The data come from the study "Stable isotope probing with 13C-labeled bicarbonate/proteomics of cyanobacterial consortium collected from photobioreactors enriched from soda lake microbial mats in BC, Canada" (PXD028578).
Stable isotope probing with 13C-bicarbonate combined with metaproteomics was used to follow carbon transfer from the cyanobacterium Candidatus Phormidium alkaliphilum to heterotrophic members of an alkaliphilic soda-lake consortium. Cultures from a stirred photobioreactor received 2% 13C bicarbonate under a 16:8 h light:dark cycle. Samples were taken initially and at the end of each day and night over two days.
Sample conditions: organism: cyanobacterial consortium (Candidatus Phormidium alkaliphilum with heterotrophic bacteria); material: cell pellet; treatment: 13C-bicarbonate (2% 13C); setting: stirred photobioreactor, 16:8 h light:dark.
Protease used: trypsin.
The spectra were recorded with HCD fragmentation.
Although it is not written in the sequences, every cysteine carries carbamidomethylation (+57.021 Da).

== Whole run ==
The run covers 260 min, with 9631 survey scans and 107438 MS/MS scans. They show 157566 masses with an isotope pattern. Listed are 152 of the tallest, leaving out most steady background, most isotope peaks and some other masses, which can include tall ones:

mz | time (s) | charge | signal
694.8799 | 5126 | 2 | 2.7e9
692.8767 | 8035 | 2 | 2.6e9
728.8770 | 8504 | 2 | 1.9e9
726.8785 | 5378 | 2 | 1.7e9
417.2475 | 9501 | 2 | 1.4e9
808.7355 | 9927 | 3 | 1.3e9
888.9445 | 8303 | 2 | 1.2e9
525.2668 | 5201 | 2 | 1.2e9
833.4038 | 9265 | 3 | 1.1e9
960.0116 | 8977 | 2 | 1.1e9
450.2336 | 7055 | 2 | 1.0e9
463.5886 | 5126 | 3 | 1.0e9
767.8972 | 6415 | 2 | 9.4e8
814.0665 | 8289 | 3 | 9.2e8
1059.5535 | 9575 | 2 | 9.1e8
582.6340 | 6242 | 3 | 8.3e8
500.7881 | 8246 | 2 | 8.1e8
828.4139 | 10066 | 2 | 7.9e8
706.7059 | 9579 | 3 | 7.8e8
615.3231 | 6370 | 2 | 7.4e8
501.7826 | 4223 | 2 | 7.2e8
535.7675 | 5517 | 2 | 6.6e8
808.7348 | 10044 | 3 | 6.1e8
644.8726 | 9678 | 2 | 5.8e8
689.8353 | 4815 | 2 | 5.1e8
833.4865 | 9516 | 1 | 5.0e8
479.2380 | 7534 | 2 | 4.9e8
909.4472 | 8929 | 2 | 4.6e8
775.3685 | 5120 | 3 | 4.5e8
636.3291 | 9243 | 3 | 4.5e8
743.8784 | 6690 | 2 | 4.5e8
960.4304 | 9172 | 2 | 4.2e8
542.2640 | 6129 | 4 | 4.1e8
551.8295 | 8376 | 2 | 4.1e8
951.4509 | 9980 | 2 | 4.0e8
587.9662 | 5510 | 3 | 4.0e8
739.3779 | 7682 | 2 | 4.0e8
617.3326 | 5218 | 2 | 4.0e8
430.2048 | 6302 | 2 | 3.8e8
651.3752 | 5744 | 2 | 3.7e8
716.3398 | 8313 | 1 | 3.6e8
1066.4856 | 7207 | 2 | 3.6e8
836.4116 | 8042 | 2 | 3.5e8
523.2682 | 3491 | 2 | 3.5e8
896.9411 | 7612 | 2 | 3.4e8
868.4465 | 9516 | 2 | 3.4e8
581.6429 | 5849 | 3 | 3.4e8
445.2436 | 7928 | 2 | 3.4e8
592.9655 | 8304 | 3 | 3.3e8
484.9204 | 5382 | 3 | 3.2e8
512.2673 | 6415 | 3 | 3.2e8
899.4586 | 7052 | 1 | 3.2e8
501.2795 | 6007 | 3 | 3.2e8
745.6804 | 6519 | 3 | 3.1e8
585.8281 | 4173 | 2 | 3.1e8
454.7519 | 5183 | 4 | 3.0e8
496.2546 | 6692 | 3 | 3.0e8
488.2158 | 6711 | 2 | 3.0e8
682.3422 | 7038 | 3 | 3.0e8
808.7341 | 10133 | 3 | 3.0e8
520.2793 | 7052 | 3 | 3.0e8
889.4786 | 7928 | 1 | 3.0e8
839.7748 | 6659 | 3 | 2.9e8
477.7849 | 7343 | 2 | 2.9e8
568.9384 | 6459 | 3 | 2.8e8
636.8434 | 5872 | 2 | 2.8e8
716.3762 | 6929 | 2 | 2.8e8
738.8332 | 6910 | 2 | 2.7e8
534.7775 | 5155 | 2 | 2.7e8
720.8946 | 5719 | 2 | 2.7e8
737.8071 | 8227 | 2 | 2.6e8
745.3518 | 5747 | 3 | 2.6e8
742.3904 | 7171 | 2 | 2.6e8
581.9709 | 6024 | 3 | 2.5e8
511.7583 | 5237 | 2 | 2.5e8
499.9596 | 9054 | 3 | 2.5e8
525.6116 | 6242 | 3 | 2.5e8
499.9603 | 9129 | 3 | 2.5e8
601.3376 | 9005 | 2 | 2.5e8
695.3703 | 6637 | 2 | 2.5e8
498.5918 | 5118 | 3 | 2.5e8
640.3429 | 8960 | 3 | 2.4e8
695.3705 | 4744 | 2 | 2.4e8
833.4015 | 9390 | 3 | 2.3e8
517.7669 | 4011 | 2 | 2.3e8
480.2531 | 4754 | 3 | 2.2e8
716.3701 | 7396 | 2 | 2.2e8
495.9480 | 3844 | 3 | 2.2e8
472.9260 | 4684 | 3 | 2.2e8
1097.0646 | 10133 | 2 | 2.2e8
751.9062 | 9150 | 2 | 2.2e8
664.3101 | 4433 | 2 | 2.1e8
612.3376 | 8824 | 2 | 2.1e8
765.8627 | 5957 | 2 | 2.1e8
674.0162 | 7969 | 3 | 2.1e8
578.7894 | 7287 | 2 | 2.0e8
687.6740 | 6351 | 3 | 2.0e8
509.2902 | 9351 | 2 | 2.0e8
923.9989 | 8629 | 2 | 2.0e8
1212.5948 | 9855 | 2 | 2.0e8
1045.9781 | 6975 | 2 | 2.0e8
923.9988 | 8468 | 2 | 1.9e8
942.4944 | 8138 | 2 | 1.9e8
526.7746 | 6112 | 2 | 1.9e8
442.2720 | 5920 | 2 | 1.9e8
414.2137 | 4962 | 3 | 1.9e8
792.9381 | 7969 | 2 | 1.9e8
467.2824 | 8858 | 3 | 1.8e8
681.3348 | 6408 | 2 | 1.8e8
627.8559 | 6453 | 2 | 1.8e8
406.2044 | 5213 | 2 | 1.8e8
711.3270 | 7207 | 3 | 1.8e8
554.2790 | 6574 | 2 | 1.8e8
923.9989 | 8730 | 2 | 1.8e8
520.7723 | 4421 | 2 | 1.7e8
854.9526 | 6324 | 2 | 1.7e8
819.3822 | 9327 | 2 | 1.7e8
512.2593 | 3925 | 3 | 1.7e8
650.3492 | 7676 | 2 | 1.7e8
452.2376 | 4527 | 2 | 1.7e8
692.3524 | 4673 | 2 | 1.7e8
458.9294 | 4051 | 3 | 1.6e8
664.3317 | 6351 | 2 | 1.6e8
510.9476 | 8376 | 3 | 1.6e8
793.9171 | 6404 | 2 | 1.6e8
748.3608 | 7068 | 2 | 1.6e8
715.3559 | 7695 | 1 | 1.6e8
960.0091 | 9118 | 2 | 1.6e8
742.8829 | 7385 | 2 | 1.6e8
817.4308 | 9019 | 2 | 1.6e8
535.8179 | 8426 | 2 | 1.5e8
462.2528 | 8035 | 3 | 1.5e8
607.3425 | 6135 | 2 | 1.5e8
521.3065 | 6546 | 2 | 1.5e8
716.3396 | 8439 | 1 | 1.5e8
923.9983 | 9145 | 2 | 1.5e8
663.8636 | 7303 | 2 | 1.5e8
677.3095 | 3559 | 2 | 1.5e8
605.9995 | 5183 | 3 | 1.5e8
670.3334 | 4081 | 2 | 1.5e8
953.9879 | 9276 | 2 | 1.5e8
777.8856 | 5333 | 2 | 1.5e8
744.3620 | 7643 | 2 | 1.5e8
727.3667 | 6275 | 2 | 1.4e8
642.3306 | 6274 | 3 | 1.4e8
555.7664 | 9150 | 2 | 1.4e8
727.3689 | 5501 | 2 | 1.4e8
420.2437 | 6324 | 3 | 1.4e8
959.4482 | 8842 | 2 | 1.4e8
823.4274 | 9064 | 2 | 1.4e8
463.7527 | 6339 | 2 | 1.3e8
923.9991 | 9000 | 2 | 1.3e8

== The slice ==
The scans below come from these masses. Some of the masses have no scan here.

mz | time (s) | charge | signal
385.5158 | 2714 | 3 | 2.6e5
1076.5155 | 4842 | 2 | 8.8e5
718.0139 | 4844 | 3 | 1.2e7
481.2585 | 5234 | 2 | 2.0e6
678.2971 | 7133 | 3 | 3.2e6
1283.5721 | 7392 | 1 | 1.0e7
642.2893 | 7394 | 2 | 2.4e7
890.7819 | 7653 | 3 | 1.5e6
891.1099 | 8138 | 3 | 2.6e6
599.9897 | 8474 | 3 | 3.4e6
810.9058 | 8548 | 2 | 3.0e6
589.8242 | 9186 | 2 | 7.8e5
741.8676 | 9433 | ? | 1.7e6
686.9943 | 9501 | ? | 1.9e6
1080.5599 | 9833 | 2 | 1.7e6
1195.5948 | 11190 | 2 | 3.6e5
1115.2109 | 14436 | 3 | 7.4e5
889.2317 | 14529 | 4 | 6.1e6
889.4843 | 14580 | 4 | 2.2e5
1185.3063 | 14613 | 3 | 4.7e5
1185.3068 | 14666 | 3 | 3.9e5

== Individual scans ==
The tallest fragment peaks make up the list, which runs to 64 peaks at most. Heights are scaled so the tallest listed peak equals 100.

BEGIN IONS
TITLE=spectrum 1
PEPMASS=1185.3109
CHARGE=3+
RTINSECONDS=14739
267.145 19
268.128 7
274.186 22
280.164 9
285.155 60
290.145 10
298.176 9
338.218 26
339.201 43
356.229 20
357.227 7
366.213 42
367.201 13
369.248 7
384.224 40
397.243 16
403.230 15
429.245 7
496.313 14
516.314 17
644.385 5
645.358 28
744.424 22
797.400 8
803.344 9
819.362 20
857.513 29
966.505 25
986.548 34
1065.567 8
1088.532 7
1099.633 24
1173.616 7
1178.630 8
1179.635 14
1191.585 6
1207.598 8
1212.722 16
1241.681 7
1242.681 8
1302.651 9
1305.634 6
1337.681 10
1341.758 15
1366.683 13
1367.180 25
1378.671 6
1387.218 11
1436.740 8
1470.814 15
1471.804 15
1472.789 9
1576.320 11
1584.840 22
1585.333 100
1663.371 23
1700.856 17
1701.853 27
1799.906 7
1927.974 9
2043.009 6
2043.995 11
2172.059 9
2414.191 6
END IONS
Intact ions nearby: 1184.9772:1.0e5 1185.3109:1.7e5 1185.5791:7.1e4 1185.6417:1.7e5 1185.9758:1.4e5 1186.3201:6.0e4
Peak assignments: 267.145 = b3-H2O; 268.128 = b3-NH3; 274.186 = y2; 280.164 = internal PSL-H2O; 285.155 = b3; 298.176 = internal PSL; 356.229 = a4; 366.213 = b4-H2O; 367.201 = b4-NH3; 384.224 = b4; 397.243 = internal VPSL; 403.230 = y3; 496.313 = internal PSLVV; 516.314 = y4; 645.358 = y5; 744.424 = y6; 857.513 = y7; 986.548 = y8; 1099.633 = y9; 1207.598 = y20(2+); 1212.722 = y10; 1337.681 = y22(2+); 1341.758 = y11; 1387.218 = y23(2+); 1436.740 = y24(2+); 1470.814 = y12; 1576.320 = y27-H2O(2+); 1585.333 = y27(2+); 1663.371 = y29(2+); 1700.856 = y14; 1701.853 = y14+i; 1799.906 = y15; 1927.974 = y16; 2043.009 = y17; 2043.995 = y17+i; 2414.191 = y20
Peptide: QVGVPSLVVFLN(+0.98)KQDQVDDEELLELVELEVR at M+1 - 0.40; else QVGVPSLVVFLNKQ(+0.98)DQVDDEELLELVELEVR at M+1 - 0.35; else QVGVPSLVVFLNKQDQ(+0.98)VDDEELLELVELEVR at M+1 - 0.20

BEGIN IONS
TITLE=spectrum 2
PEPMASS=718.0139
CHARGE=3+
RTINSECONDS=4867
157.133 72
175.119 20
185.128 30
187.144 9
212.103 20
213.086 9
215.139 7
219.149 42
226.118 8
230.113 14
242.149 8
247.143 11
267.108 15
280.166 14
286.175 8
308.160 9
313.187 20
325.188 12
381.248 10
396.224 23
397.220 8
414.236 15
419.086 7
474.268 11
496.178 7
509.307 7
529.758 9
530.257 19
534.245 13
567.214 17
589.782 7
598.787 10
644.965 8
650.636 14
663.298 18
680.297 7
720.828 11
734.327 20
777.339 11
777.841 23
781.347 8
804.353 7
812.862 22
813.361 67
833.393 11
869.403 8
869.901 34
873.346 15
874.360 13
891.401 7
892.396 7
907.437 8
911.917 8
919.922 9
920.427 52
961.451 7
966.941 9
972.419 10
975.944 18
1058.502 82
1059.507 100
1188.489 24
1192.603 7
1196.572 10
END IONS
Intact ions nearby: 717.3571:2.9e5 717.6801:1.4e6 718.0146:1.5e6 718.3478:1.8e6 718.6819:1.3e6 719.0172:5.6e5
Peak assignments: 157.133 = a2; 175.119 = y1; 185.128 = b2; 286.175 = internal TLA; 313.187 = b3; 325.188 = internal PQV; 396.224 = b4-H2O; 414.236 = b4; 496.178 = internal NDEH; 509.307 = b5-H2O; 529.758 = y9(2+); 530.257 = y9(2+)+i; 534.245 = y4; 589.782 = y10-NH3(2+); 663.298 = y5; 734.327 = y6; 777.339 = y13(2+); 777.841 = y13(2+)+i; 804.353 = y14-NH3(2+); 812.862 = y14(2+); 813.361 = y14(2+)+i; 833.393 = y7; 869.403 = y15(2+); 869.901 = y15(2+)+i; 919.922 = y16(2+); 920.427 = y16(2+)+i; 961.451 = y8; 1058.502 = y9; 1059.507 = y9+i
Peptide: ALQTLANDEHPQVAECAQR at M+1 - 0.98

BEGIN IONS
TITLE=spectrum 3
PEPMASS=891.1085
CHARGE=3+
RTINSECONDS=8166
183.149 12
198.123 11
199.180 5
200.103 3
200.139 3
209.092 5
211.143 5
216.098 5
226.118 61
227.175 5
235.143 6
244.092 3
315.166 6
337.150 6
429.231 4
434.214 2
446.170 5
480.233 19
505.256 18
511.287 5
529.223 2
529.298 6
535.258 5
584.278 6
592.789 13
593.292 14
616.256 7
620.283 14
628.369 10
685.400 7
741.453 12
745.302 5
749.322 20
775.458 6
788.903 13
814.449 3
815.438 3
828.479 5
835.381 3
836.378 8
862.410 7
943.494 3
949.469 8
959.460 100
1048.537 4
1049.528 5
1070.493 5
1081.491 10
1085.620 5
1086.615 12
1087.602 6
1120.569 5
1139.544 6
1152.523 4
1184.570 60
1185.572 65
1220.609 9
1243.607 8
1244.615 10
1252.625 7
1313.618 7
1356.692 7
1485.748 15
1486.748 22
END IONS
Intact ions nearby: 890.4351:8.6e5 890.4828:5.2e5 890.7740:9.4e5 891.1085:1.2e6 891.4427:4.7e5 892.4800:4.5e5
Peak assignments: 183.149 = internal PI-CO; 198.123 = internal PQ-CO; 200.139 = b2; 211.143 = internal PI; 216.098 = internal EN-CO; 226.118 = internal PQ; 244.092 = internal EN; 315.166 = b3; 429.231 = internal DTIV; 434.214 = y3; 446.170 = internal DACV; 480.233 = y8(2+); 505.256 = y4; 511.287 = b5-H2O; 529.298 = b5; 535.258 = y9-H2O(2+); 584.278 = y10-NH3(2+); 592.789 = y10(2+); 593.292 = y10(2+)+i; 620.283 = y5; 628.369 = b6; 741.453 = b7; 749.322 = y6; 828.479 = b8; 835.381 = y14(2+); 862.410 = y7; 943.494 = b9; 959.460 = y8; 1070.493 = y9-NH3; 1184.570 = y10; 1185.572 = y10+i; 1243.607 = b12; 1244.615 = b12+i; 1313.618 = y11; 1356.692 = b13; 1485.748 = b14; 1486.748 = b14+i
Peptide: AKDTIVLSN(+0.98)GENIEPQPIEDACVR at M+2 - 0.80; else AKDTIVLSNGEN(+0.98)IEPQPIEDACVR at M+2 - 0.10

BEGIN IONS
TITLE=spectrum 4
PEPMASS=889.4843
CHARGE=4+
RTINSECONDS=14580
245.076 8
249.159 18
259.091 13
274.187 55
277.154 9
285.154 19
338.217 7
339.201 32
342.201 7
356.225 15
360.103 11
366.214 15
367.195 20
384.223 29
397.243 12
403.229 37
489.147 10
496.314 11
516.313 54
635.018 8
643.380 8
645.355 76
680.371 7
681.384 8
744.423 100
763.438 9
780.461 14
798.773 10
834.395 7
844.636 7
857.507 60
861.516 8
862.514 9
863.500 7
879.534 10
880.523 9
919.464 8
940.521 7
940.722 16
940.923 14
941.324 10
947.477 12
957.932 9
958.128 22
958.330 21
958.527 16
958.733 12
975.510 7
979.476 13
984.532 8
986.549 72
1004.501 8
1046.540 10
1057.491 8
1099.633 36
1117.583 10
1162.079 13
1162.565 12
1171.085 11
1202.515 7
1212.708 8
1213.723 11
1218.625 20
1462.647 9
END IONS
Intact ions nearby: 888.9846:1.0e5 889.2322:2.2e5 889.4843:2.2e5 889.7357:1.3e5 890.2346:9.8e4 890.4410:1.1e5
Peak assignments: 245.076 = internal DE; 259.091 = internal EE; 274.187 = y2; 285.154 = b3; 342.201 = internal ELV; 360.103 = internal DDE; 366.214 = b4-H2O; 367.195 = b4-NH3; 384.223 = b4; 397.243 = internal VPSL; 403.229 = y3; 489.147 = internal DDEE; 496.314 = internal PSLVV; 516.313 = y4; 643.380 = internal PSLVVF; 645.355 = y5; 744.423 = y6; 763.438 = b8-NH3; 780.461 = b8; 857.507 = y7; 861.516 = b9-H2O; 862.514 = b9-H2O+i; 879.534 = b9; 975.510 = b18-NH3(2+); 986.549 = y8; 1099.633 = y9; 1162.079 = b21-NH3(2+); 1212.708 = y10; 1218.625 = b22-NH3(2+)
Peptide: QVGVPSLVVFLNKQDQVDDEELLELVELEVR at M+3 - 0.75; else QVGVPSLVVFLN(+0.98)KQDQVDDEELLELVELEVR at M+2 - 0.10

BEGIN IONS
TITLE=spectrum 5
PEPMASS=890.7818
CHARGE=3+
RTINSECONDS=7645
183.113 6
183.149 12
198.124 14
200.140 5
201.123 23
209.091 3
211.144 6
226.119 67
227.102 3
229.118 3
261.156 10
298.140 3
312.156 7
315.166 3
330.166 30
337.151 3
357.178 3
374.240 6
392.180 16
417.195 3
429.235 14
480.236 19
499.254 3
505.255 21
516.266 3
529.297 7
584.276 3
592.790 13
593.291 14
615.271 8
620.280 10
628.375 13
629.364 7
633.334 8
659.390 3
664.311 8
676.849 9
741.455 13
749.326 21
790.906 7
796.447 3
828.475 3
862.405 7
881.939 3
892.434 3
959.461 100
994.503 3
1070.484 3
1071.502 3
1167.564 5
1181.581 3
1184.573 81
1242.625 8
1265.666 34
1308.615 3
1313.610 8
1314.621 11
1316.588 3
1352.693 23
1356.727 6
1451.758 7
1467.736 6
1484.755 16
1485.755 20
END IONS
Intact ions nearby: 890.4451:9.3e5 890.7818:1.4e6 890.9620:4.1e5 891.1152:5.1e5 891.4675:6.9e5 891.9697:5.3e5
Peak assignments: 183.113 = b2-NH3; 183.149 = internal PI-CO; 198.124 = internal PQ-CO; 200.140 = b2; 201.123 = internal LS; 209.091 = internal EP-H2O; 211.144 = internal PI; 226.119 = internal PQ; 227.102 = internal EP; 298.140 = b3-NH3; 312.156 = internal DTI-H2O; 315.166 = b3; 330.166 = internal DTI; 357.178 = internal ENI; 417.195 = y3-NH3; 429.235 = internal DTIV; 480.236 = y8(2+); 505.255 = y4; 529.297 = b5; 584.276 = y10-NH3(2+); 592.790 = y10(2+); 593.291 = y10(2+)+i; 620.280 = y5; 628.375 = b6; 741.455 = b7; 749.326 = y6; 828.475 = b8; 862.405 = y7; 959.461 = y8; 1070.484 = y9-NH3; 1184.573 = y10; 1242.625 = b12; 1313.610 = y11; 1314.621 = y11+i; 1467.736 = b14-NH3; 1484.755 = b14; 1485.755 = b14+i
Peptide: AKDTIVLSNGENIEPQPIEDACVR at M+2 - 0.98

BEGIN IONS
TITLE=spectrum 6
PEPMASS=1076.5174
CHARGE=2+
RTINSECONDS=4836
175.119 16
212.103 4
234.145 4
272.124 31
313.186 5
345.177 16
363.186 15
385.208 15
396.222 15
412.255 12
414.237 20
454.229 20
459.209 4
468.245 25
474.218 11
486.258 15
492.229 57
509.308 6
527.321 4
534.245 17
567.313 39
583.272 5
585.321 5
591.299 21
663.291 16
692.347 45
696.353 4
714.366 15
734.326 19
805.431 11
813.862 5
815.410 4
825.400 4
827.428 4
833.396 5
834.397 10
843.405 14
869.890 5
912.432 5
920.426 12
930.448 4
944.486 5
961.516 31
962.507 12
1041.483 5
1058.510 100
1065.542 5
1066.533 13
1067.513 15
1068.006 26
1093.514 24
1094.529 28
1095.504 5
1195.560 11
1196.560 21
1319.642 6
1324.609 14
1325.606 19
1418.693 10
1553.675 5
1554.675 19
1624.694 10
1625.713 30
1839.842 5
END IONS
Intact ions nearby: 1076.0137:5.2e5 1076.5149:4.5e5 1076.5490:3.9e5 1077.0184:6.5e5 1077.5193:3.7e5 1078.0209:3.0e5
Peak assignments: 175.119 = y1; 313.186 = b3; 396.222 = b4-H2O; 414.237 = b4; 509.308 = b5-H2O; 527.321 = b5; 534.245 = y4; 663.291 = y5; 696.353 = b7-NH3; 734.326 = y6; 833.396 = y7; 869.890 = y15(2+); 920.426 = y16(2+); 1041.483 = y9-NH3; 1058.510 = y9; 1067.513 = p-H2O(2+); 1068.006 = p-NH3(2+); 1094.529 = b10; 1195.560 = y10; 1319.642 = b12; 1324.609 = y11; 1325.606 = y11+i; 1418.693 = b13; 1554.675 = y13; 1625.713 = y14; 1839.842 = y16
Peptide: ALQTLAN(+0.98)DEHPQVAECAQR - 0.90

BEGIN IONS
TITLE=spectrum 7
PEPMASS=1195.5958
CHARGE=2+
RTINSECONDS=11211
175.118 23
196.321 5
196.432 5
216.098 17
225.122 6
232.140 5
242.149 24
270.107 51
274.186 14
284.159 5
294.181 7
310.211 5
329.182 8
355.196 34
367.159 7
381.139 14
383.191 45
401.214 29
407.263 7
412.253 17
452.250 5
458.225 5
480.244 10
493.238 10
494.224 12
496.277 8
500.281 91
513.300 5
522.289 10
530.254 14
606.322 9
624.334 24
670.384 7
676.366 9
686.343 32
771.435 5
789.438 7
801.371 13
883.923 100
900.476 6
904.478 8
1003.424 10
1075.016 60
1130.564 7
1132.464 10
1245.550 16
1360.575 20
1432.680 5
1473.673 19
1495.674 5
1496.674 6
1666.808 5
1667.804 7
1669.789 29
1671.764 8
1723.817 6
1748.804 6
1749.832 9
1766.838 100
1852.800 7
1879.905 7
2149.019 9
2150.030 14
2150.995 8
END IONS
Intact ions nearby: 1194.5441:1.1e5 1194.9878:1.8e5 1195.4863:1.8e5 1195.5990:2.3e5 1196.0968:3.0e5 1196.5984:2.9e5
Peak assignments: 175.118 = y1; 225.122 = b2-NH3; 242.149 = b2; 270.107 = internal PGD; 294.181 = internal PPV; 310.211 = internal PVL; 383.191 = internal PGDL; 401.214 = y3; 407.263 = internal LPPV; 480.244 = internal PGDLP; 493.238 = b5-H2O; 494.224 = b5-NH3; 522.289 = internal PPVLD; 530.254 = y4; 606.322 = b6-H2O; 624.334 = b6; 686.343 = y6; 801.371 = y7; 883.923 = y16(2+); 900.476 = b9-NH3; 1003.424 = y9; 1075.016 = y20(2+); 1132.464 = y10; 1245.550 = y11; 1360.575 = y12; 1473.673 = y13; 1669.789 = y15; 1766.838 = y16; 1879.905 = y17; 2149.019 = y20; 2150.030 = y20+i
Peptide: LQPGDLPPVLDIESDDGVEPER - 0.99

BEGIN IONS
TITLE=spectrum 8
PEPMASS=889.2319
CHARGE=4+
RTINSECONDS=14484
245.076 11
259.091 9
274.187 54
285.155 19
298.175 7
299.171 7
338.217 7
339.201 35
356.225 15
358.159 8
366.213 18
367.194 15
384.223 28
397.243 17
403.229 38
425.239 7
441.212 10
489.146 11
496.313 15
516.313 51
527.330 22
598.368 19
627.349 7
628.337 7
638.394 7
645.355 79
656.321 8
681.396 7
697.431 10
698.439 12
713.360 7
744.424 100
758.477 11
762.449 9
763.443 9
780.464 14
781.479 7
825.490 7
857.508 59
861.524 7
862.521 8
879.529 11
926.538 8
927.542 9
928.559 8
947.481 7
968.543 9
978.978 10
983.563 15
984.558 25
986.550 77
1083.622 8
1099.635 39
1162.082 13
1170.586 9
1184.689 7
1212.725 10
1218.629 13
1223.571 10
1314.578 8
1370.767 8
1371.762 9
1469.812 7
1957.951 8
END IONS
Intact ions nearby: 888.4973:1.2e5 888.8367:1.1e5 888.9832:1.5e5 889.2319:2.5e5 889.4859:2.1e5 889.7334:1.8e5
Peak assignments: 245.076 = internal DE; 259.091 = internal EE; 274.187 = y2; 285.155 = b3; 298.175 = internal PSL; 366.213 = b4-H2O; 367.194 = b4-NH3; 384.223 = b4; 397.243 = internal VPSL; 403.229 = y3; 489.146 = internal DDEE; 496.313 = internal PSLVV; 516.313 = y4; 627.349 = y5-H2O; 645.355 = y5; 681.396 = b7; 744.424 = y6; 762.449 = b8-H2O; 780.464 = b8; 857.508 = y7; 861.524 = b9-H2O; 862.521 = b9-H2O+i; 879.529 = b9; 968.543 = y8-H2O; 986.550 = y8; 1099.635 = y9; 1162.082 = b21-NH3(2+); 1170.586 = b21(2+); 1212.725 = y10
Peptide: QVGVPSLVVFLNKQDQVDDEELLELVELEVR at M+2 - 0.98

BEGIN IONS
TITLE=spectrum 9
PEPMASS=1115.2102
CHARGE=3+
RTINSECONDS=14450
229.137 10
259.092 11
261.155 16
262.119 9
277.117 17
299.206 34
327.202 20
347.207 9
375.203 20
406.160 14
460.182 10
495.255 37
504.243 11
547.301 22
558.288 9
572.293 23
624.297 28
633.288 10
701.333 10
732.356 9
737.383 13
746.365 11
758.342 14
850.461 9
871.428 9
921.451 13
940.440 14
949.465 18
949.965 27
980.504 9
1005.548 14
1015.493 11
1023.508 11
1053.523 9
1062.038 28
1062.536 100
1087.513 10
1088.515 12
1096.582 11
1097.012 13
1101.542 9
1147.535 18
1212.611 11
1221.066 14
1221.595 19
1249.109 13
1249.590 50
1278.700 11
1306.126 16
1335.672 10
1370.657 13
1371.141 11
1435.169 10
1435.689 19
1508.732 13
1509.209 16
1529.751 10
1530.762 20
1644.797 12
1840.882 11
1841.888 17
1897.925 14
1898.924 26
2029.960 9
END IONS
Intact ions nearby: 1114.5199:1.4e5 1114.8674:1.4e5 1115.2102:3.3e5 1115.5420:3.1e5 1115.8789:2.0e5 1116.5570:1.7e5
Peak assignments: 261.155 = y2; 299.206 = a4; 327.202 = b4; 375.203 = internal GAVF; 406.160 = internal FEE; 495.255 = y4; 624.297 = y5; 732.356 = b7; 737.383 = y6; 850.461 = y7; 921.451 = y16(2+); 949.965 = y17(2+); 1015.493 = y18(2+); 1088.515 = y19-NH3(2+); 1097.012 = y19(2+); 1147.535 = y20(2+); 1221.066 = y21(2+); 1249.590 = y22(2+); 1306.126 = y23(2+); 1370.657 = y24(2+); 1435.169 = y25(2+); 1530.762 = y13; 1841.888 = y16; 1898.924 = y17; 2029.960 = y18
Peptide: VGAVFEELGFTYMGPVDGHN(+0.98)LEELIESFNK at M+1 - 0.90

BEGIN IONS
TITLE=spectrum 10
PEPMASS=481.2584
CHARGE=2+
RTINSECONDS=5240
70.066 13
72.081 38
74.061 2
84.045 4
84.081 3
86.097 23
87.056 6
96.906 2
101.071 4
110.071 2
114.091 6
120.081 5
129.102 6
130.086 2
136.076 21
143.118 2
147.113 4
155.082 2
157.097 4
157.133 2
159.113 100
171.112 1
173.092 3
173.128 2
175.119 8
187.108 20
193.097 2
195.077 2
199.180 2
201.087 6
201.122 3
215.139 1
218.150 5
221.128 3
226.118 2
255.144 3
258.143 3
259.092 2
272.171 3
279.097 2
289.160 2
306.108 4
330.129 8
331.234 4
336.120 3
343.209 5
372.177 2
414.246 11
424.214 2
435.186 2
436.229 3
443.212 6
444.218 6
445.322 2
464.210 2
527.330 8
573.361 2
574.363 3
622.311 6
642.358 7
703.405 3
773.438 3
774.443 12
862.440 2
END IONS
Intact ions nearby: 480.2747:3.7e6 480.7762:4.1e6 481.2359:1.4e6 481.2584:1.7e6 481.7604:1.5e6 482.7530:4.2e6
Peak assignments: 70.066 = Imm-P; 72.081 = Imm-V; 86.097 = Imm-L/I; 129.102 = a2; 136.076 = Imm-Y; 157.097 = b2; 175.119 = y1; 255.144 = y2-NH3; 272.171 = y2; 336.120 = internal GYD; 343.209 = y3; 414.246 = y4; 435.186 = b4; 527.330 = y5; 642.358 = y6; 862.440 = y8
Peptide: VGYDLAAPR - 0.99
Probably mixed in: SVAEEIIAK, charge 2, m/z 480.27; its peaks: 147.113 = y1; 187.108 = b2; 218.150 = y2; 258.143 = b3; 331.234 = y3; 573.361 = y5; 773.438 = y7

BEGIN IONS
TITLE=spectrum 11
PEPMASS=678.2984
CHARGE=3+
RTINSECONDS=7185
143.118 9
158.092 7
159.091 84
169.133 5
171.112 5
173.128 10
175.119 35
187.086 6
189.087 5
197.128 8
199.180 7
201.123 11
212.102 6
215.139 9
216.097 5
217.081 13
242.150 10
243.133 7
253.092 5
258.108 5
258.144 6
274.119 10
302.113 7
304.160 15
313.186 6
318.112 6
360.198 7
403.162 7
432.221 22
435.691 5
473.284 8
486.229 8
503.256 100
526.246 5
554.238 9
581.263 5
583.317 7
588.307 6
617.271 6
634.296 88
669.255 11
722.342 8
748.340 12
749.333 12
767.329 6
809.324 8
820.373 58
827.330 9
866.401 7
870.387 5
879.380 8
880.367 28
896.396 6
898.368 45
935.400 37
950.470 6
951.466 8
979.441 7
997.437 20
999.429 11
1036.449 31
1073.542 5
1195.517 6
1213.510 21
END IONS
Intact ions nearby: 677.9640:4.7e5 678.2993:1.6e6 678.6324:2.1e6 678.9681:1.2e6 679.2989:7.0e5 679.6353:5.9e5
Peak assignments: 143.118 = internal AV-CO; 158.092 = y1-NH3; 159.091 = Imm-W; 171.112 = internal AV; 173.128 = internal VT-CO; 175.119 = y1; 189.087 = internal TD-CO; 201.123 = internal VT; 217.081 = internal TD; 253.092 = internal HD; 258.108 = internal QE; 274.119 = internal DW-CO; 302.113 = internal DW; 304.160 = y2; 318.112 = b3; 403.162 = internal TDW; 432.221 = y3; 486.229 = y4-NH3; 503.256 = y4; 526.246 = a5; 554.238 = b5; 617.271 = y5-NH3; 634.296 = y5; 809.324 = b8-H2O; 820.373 = y6; 827.330 = b8; 880.367 = b9-H2O; 898.368 = b9; 935.400 = y7; 997.437 = b10; 1036.449 = y8; 1213.510 = b12
Peptide: MGEVHDGTAVTDWMAQER - 0.99

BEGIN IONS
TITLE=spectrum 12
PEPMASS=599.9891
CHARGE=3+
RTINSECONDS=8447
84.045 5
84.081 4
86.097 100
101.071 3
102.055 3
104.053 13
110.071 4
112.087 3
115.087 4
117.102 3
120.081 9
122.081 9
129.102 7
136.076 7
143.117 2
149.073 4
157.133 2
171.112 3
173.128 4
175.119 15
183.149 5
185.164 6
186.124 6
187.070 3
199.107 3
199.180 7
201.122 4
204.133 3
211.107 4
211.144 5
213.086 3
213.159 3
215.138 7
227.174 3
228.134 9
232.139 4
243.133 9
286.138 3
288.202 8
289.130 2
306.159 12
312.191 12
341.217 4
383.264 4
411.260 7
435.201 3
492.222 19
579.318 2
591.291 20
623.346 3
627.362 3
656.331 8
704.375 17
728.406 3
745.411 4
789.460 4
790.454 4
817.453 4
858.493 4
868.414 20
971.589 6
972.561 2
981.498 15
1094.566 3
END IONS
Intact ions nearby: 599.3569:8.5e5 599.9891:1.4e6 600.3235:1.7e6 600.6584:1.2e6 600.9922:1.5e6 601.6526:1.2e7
Peak assignments: 84.045 = Imm-E-H2O; 86.097 = Imm-L/I; 102.055 = Imm-E; 104.053 = Imm-M; 112.087 = Imm-R-NH3; 115.087 = a2; 175.119 = y1; 185.164 = internal LV-CO; 187.070 = internal GE; 199.180 = internal II-CO; 213.086 = internal DP; 213.159 = internal LV; 227.174 = internal II; 286.138 = internal VGE; 289.130 = y2-NH3; 306.159 = y2; 383.264 = internal ILVG; 435.201 = y3; 492.222 = y4; 591.291 = y5; 656.331 = b6; 704.375 = y6; 817.453 = y7; 868.414 = b8; 981.498 = b9
Peptide: AALREDPDIILVGEMR - 0.99

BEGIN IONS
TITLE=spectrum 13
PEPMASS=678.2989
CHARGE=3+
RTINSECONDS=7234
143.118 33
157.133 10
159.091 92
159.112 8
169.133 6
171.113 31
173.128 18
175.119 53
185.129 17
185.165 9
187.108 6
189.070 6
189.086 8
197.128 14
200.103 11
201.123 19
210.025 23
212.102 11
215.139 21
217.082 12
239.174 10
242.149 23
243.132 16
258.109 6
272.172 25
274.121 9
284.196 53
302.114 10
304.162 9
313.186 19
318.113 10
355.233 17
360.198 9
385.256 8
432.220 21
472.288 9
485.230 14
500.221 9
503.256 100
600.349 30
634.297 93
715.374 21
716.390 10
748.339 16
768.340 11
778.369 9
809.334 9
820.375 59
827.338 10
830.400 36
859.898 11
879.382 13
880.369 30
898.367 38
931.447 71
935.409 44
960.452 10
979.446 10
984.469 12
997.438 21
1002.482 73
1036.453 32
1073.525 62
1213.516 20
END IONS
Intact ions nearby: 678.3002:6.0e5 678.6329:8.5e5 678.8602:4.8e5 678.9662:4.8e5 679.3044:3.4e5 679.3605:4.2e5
The same precursor as scan 11. The peaks in common include that scan's y1, y2, y3, y4, y5, y6, y7 and y8.
Peak assignments: 143.118 = internal AV-CO; 159.091 = Imm-W; 171.113 = internal AV; 173.128 = internal VT-CO; 175.119 = y1; 189.070 = b2; 189.086 = internal TD-CO; 200.103 = internal AQ; 201.123 = internal VT; 217.082 = internal TD; 258.109 = internal QE; 274.121 = internal DW-CO; 302.114 = internal DW; 304.162 = y2; 318.113 = b3; 432.220 = y3; 503.256 = y4; 634.297 = y5; 809.334 = b8-H2O; 820.375 = y6; 827.338 = b8; 880.369 = b9-H2O; 898.367 = b9; 935.409 = y7; 997.438 = b10; 1036.453 = y8; 1213.516 = b12
Peptide: MGEVHDGTAVTDWMAQER - 0.99

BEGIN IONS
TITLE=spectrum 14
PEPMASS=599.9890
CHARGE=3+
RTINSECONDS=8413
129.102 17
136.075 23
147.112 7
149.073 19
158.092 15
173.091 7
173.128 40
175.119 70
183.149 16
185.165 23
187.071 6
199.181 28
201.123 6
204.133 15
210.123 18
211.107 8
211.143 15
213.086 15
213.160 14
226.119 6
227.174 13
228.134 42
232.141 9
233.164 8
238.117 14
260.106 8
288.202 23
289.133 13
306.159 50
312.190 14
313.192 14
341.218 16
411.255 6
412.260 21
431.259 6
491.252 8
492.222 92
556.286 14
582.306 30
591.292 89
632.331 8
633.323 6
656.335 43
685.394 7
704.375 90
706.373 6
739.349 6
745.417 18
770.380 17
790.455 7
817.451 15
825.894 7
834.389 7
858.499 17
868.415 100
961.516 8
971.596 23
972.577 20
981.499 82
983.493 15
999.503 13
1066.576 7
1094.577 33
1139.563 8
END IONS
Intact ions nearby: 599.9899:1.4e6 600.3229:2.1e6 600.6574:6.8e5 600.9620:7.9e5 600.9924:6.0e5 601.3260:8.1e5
The same precursor as scan 12. The peaks in common include that scan's b8, b9, y1, y2, y4, y5, y6 and y7.
Peak assignments: 158.092 = y1-NH3; 175.119 = y1; 185.165 = internal LV-CO; 187.071 = internal GE; 199.181 = internal II-CO; 213.086 = internal DP; 213.160 = internal LV; 227.174 = internal II; 289.133 = y2-NH3; 306.159 = y2; 491.252 = b9(2+); 492.222 = y4; 591.292 = y5; 656.335 = b6; 704.375 = y6; 817.451 = y7; 868.415 = b8; 981.499 = b9; 1094.577 = b10
Peptide: AALREDPDIILVGEMR - 0.99

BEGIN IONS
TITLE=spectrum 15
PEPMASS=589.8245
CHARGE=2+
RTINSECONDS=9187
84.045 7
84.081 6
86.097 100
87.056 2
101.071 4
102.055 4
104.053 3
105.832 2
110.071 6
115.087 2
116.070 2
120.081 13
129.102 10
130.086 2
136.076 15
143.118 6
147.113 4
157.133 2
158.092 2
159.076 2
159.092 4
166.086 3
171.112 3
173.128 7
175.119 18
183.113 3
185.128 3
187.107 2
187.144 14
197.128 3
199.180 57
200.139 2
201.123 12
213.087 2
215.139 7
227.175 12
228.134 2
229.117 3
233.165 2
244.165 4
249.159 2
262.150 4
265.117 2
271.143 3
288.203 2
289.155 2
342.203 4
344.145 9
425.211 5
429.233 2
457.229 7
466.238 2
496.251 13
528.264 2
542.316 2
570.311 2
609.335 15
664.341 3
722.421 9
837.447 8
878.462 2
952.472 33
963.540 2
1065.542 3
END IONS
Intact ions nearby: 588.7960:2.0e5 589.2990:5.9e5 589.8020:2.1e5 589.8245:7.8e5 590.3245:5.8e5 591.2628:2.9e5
Peak assignments: 86.097 = Imm-L/I; 136.076 = Imm-Y; 157.133 = internal LA-CO; 158.092 = y1-NH3; 175.119 = y1; 185.128 = internal LA; 199.180 = a2; 201.123 = internal ID-CO; 227.175 = b2; 229.117 = internal ID; 262.150 = y2; 342.203 = b3; 344.145 = internal IDD; 425.211 = y3; 429.233 = a4; 457.229 = b4; 496.251 = y4; 542.316 = a5; 570.311 = b5; 609.335 = y5; 722.421 = y6; 837.447 = y7; 952.472 = y8
Peptide: LIDDLLAYSR - 0.99

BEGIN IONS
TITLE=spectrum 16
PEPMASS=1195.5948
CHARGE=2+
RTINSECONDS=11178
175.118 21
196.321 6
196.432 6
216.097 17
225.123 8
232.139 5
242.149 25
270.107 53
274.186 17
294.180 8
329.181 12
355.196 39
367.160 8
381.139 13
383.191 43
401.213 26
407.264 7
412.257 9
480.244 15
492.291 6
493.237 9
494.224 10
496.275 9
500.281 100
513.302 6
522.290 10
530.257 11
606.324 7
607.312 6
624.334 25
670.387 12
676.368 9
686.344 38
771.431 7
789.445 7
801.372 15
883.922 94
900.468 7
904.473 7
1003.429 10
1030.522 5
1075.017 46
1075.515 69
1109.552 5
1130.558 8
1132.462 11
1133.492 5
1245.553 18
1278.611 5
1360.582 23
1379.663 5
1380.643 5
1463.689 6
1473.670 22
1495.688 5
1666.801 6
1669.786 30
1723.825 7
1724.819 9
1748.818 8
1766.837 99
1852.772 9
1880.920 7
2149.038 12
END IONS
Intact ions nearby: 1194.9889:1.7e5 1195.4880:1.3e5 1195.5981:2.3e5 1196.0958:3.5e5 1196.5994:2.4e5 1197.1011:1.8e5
Same precursor as scan 7. The peaks in common include that scan's y11, y12, y13, y15, y16, y16(2+), y20 and y20(2+).
Peak assignments: 175.118 = y1; 225.123 = b2-NH3; 242.149 = b2; 270.107 = internal PGD; 294.180 = internal PPV; 383.191 = internal PGDL; 401.213 = y3; 407.264 = internal LPPV; 480.244 = internal PGDLP; 493.237 = b5-H2O; 494.224 = b5-NH3; 522.290 = internal PPVLD; 530.257 = y4; 606.324 = b6-H2O; 607.312 = b6-NH3; 624.334 = b6; 686.344 = y6; 801.372 = y7; 883.922 = y16(2+); 1003.429 = y9; 1075.017 = y20(2+); 1075.515 = y20(2+)+i; 1132.462 = y10; 1245.553 = y11; 1360.582 = y12; 1473.670 = y13; 1669.786 = y15; 1748.818 = y16-H2O; 1766.837 = y16; 2149.038 = y20
Peptide: LQPGDLPPVLDIESDDGVEPER - 0.99

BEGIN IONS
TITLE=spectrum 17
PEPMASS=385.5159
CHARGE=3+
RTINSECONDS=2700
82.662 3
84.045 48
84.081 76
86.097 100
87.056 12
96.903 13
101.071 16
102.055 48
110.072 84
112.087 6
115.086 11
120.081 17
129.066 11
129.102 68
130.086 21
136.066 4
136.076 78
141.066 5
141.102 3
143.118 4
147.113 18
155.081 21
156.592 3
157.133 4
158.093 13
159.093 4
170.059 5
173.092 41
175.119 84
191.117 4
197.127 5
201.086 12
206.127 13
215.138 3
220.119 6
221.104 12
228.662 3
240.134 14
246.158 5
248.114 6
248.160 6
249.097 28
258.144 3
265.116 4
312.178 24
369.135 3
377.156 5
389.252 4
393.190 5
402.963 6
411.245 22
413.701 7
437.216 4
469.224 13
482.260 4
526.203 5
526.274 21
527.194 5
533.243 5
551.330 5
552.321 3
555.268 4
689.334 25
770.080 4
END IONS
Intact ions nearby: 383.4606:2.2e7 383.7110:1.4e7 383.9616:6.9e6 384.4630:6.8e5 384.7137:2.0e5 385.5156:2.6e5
Peak assignments: 84.045 = Imm-E-H2O; 101.071 = Imm-Q; 102.055 = Imm-E; 110.072 = Imm-H; 112.087 = Imm-R-NH3; 136.076 = Imm-Y; 156.592 = y2(2+); 158.093 = y1-NH3; 173.092 = a2; 175.119 = y1; 201.086 = b2; 206.127 = y3(2+); 312.178 = y2; 411.245 = y3; 413.701 = y6(2+); 526.274 = y4; 533.243 = y8-H2O(2+); 689.334 = y5
Peptide: AEQHYDVHR - 0.99

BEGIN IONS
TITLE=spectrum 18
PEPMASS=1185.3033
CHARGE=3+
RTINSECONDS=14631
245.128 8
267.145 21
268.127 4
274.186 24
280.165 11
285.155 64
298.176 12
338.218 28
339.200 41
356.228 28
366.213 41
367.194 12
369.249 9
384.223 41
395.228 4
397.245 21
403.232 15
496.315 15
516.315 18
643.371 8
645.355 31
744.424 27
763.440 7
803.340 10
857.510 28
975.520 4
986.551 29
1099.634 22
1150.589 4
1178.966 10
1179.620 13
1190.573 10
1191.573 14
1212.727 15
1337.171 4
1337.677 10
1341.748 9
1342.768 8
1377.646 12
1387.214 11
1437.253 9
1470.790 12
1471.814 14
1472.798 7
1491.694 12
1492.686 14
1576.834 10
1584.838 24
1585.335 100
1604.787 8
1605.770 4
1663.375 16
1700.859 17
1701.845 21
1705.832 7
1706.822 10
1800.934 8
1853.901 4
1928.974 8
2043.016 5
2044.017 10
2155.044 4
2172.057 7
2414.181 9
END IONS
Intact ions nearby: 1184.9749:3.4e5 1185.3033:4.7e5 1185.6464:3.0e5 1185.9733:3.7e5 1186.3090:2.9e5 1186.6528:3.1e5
Peak assignments: 267.145 = b3-H2O; 268.127 = b3-NH3; 274.186 = y2; 280.165 = internal PSL-H2O; 285.155 = b3; 298.176 = internal PSL; 356.228 = a4; 366.213 = b4-H2O; 367.194 = b4-NH3; 384.223 = b4; 397.245 = internal VPSL; 403.232 = y3; 496.315 = internal PSLVV; 516.315 = y4; 645.355 = y5; 744.424 = y6; 763.440 = b8-NH3; 857.510 = y7; 975.520 = b18-H2O(2+); 986.551 = y8; 1099.634 = y9; 1150.589 = y19(2+); 1178.966 = p-H2O(3+); 1212.727 = y10; 1337.677 = y22(2+); 1341.748 = y11; 1387.214 = y23(2+); 1470.790 = y12; 1576.834 = y27-NH3(2+); 1585.335 = y27(2+); 1663.375 = y29(2+); 1700.859 = y14; 1928.974 = y16; 2044.017 = y17; 2155.044 = y18-NH3; 2172.057 = y18; 2414.181 = y20
Peptide: QVGVPSLVVFLNKQDQ(+0.98)VDDEELLELVELEVR at M+1 - 0.55; else QVGVPSLVVFLNKQ(+0.98)DQVDDEELLELVELEVR at M+1 - 0.30; else QVGVPSLVVFLN(+0.98)KQDQVDDEELLELVELEVR at M+1 - 0.05

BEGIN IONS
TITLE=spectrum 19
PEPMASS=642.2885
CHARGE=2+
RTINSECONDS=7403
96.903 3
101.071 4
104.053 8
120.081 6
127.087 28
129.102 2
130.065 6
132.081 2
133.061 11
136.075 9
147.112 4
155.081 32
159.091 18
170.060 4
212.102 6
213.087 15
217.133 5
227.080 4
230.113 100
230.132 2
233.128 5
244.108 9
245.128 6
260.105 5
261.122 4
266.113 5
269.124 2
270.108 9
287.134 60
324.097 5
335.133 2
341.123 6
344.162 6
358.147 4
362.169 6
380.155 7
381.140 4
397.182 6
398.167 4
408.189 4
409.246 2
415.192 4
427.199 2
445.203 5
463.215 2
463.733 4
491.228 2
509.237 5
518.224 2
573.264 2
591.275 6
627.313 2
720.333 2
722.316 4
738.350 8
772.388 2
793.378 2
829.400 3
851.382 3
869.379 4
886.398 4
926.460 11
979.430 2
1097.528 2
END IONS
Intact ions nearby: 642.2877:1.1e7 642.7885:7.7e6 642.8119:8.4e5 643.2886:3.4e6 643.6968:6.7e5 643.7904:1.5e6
Peak assignments: 101.071 = Imm-Q; 104.053 = Imm-M; 120.081 = Imm-F; 127.087 = internal GP-CO; 133.061 = y1; 136.075 = Imm-Y; 155.081 = internal GP; 212.102 = y2-H2O; 213.087 = y2-NH3; 217.133 = a2; 230.113 = y2; 233.128 = internal PY-CO; 245.128 = b2; 260.105 = internal QM; 261.122 = internal PY; 269.124 = y3-H2O; 270.108 = y3-NH3; 287.134 = y3; 344.162 = internal PYT-H2O; 362.169 = internal PYT; 397.182 = y4-H2O; 398.167 = y4-NH3; 408.189 = b3; 415.192 = y4; 463.215 = internal PYTT; 491.228 = b4-H2O; 509.237 = b4; 591.275 = internal PYTTQ; 720.333 = b6-H2O; 722.316 = internal PYTTQM; 738.350 = b6; 851.382 = b7-H2O; 869.379 = b7; 979.430 = b8-H2O
Peptide: FPYTTQMQGPN - 0.99

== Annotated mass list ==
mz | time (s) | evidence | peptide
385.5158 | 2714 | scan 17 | AEQHYDVHR
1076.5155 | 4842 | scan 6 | ALQTLAN(+0.98)DEHPQVAECAQR
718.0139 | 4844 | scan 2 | ALQTLANDEHPQVAECAQR at M+1
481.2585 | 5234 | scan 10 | VGYDLAAPR
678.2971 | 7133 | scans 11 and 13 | MGEVHDGTAVTDWMAQER
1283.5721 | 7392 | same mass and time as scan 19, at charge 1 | FPYTTQMQGPN
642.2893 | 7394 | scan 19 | FPYTTQMQGPN
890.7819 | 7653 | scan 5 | AKDTIVLSNGENIEPQPIEDACVR at M+2
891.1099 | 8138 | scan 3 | AKDTIVLSN(+0.98)GENIEPQPIEDACVR at M+2 (uncertain)
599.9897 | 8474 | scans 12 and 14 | AALREDPDIILVGEMR
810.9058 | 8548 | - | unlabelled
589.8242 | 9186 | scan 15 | LIDDLLAYSR
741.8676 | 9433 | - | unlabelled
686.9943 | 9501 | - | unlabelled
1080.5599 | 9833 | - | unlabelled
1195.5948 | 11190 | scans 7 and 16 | LQPGDLPPVLDIESDDGVEPER
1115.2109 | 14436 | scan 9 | VGAVFEELGFTYMGPVDGHN(+0.98)LEELIESFNK at M+1
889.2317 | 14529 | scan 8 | QVGVPSLVVFLNKQDQVDDEELLELVELEVR at M+2
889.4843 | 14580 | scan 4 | QVGVPSLVVFLNKQDQVDDEELLELVELEVR at M+3 (uncertain)
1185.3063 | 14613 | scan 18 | QVGVPSLVVFLNKQDQ(+0.98)VDDEELLELVELEVR at M+1 (uncertain)
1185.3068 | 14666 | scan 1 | QVGVPSLVVFLN(+0.98)KQDQVDDEELLELVELEVR at M+1 (uncertain)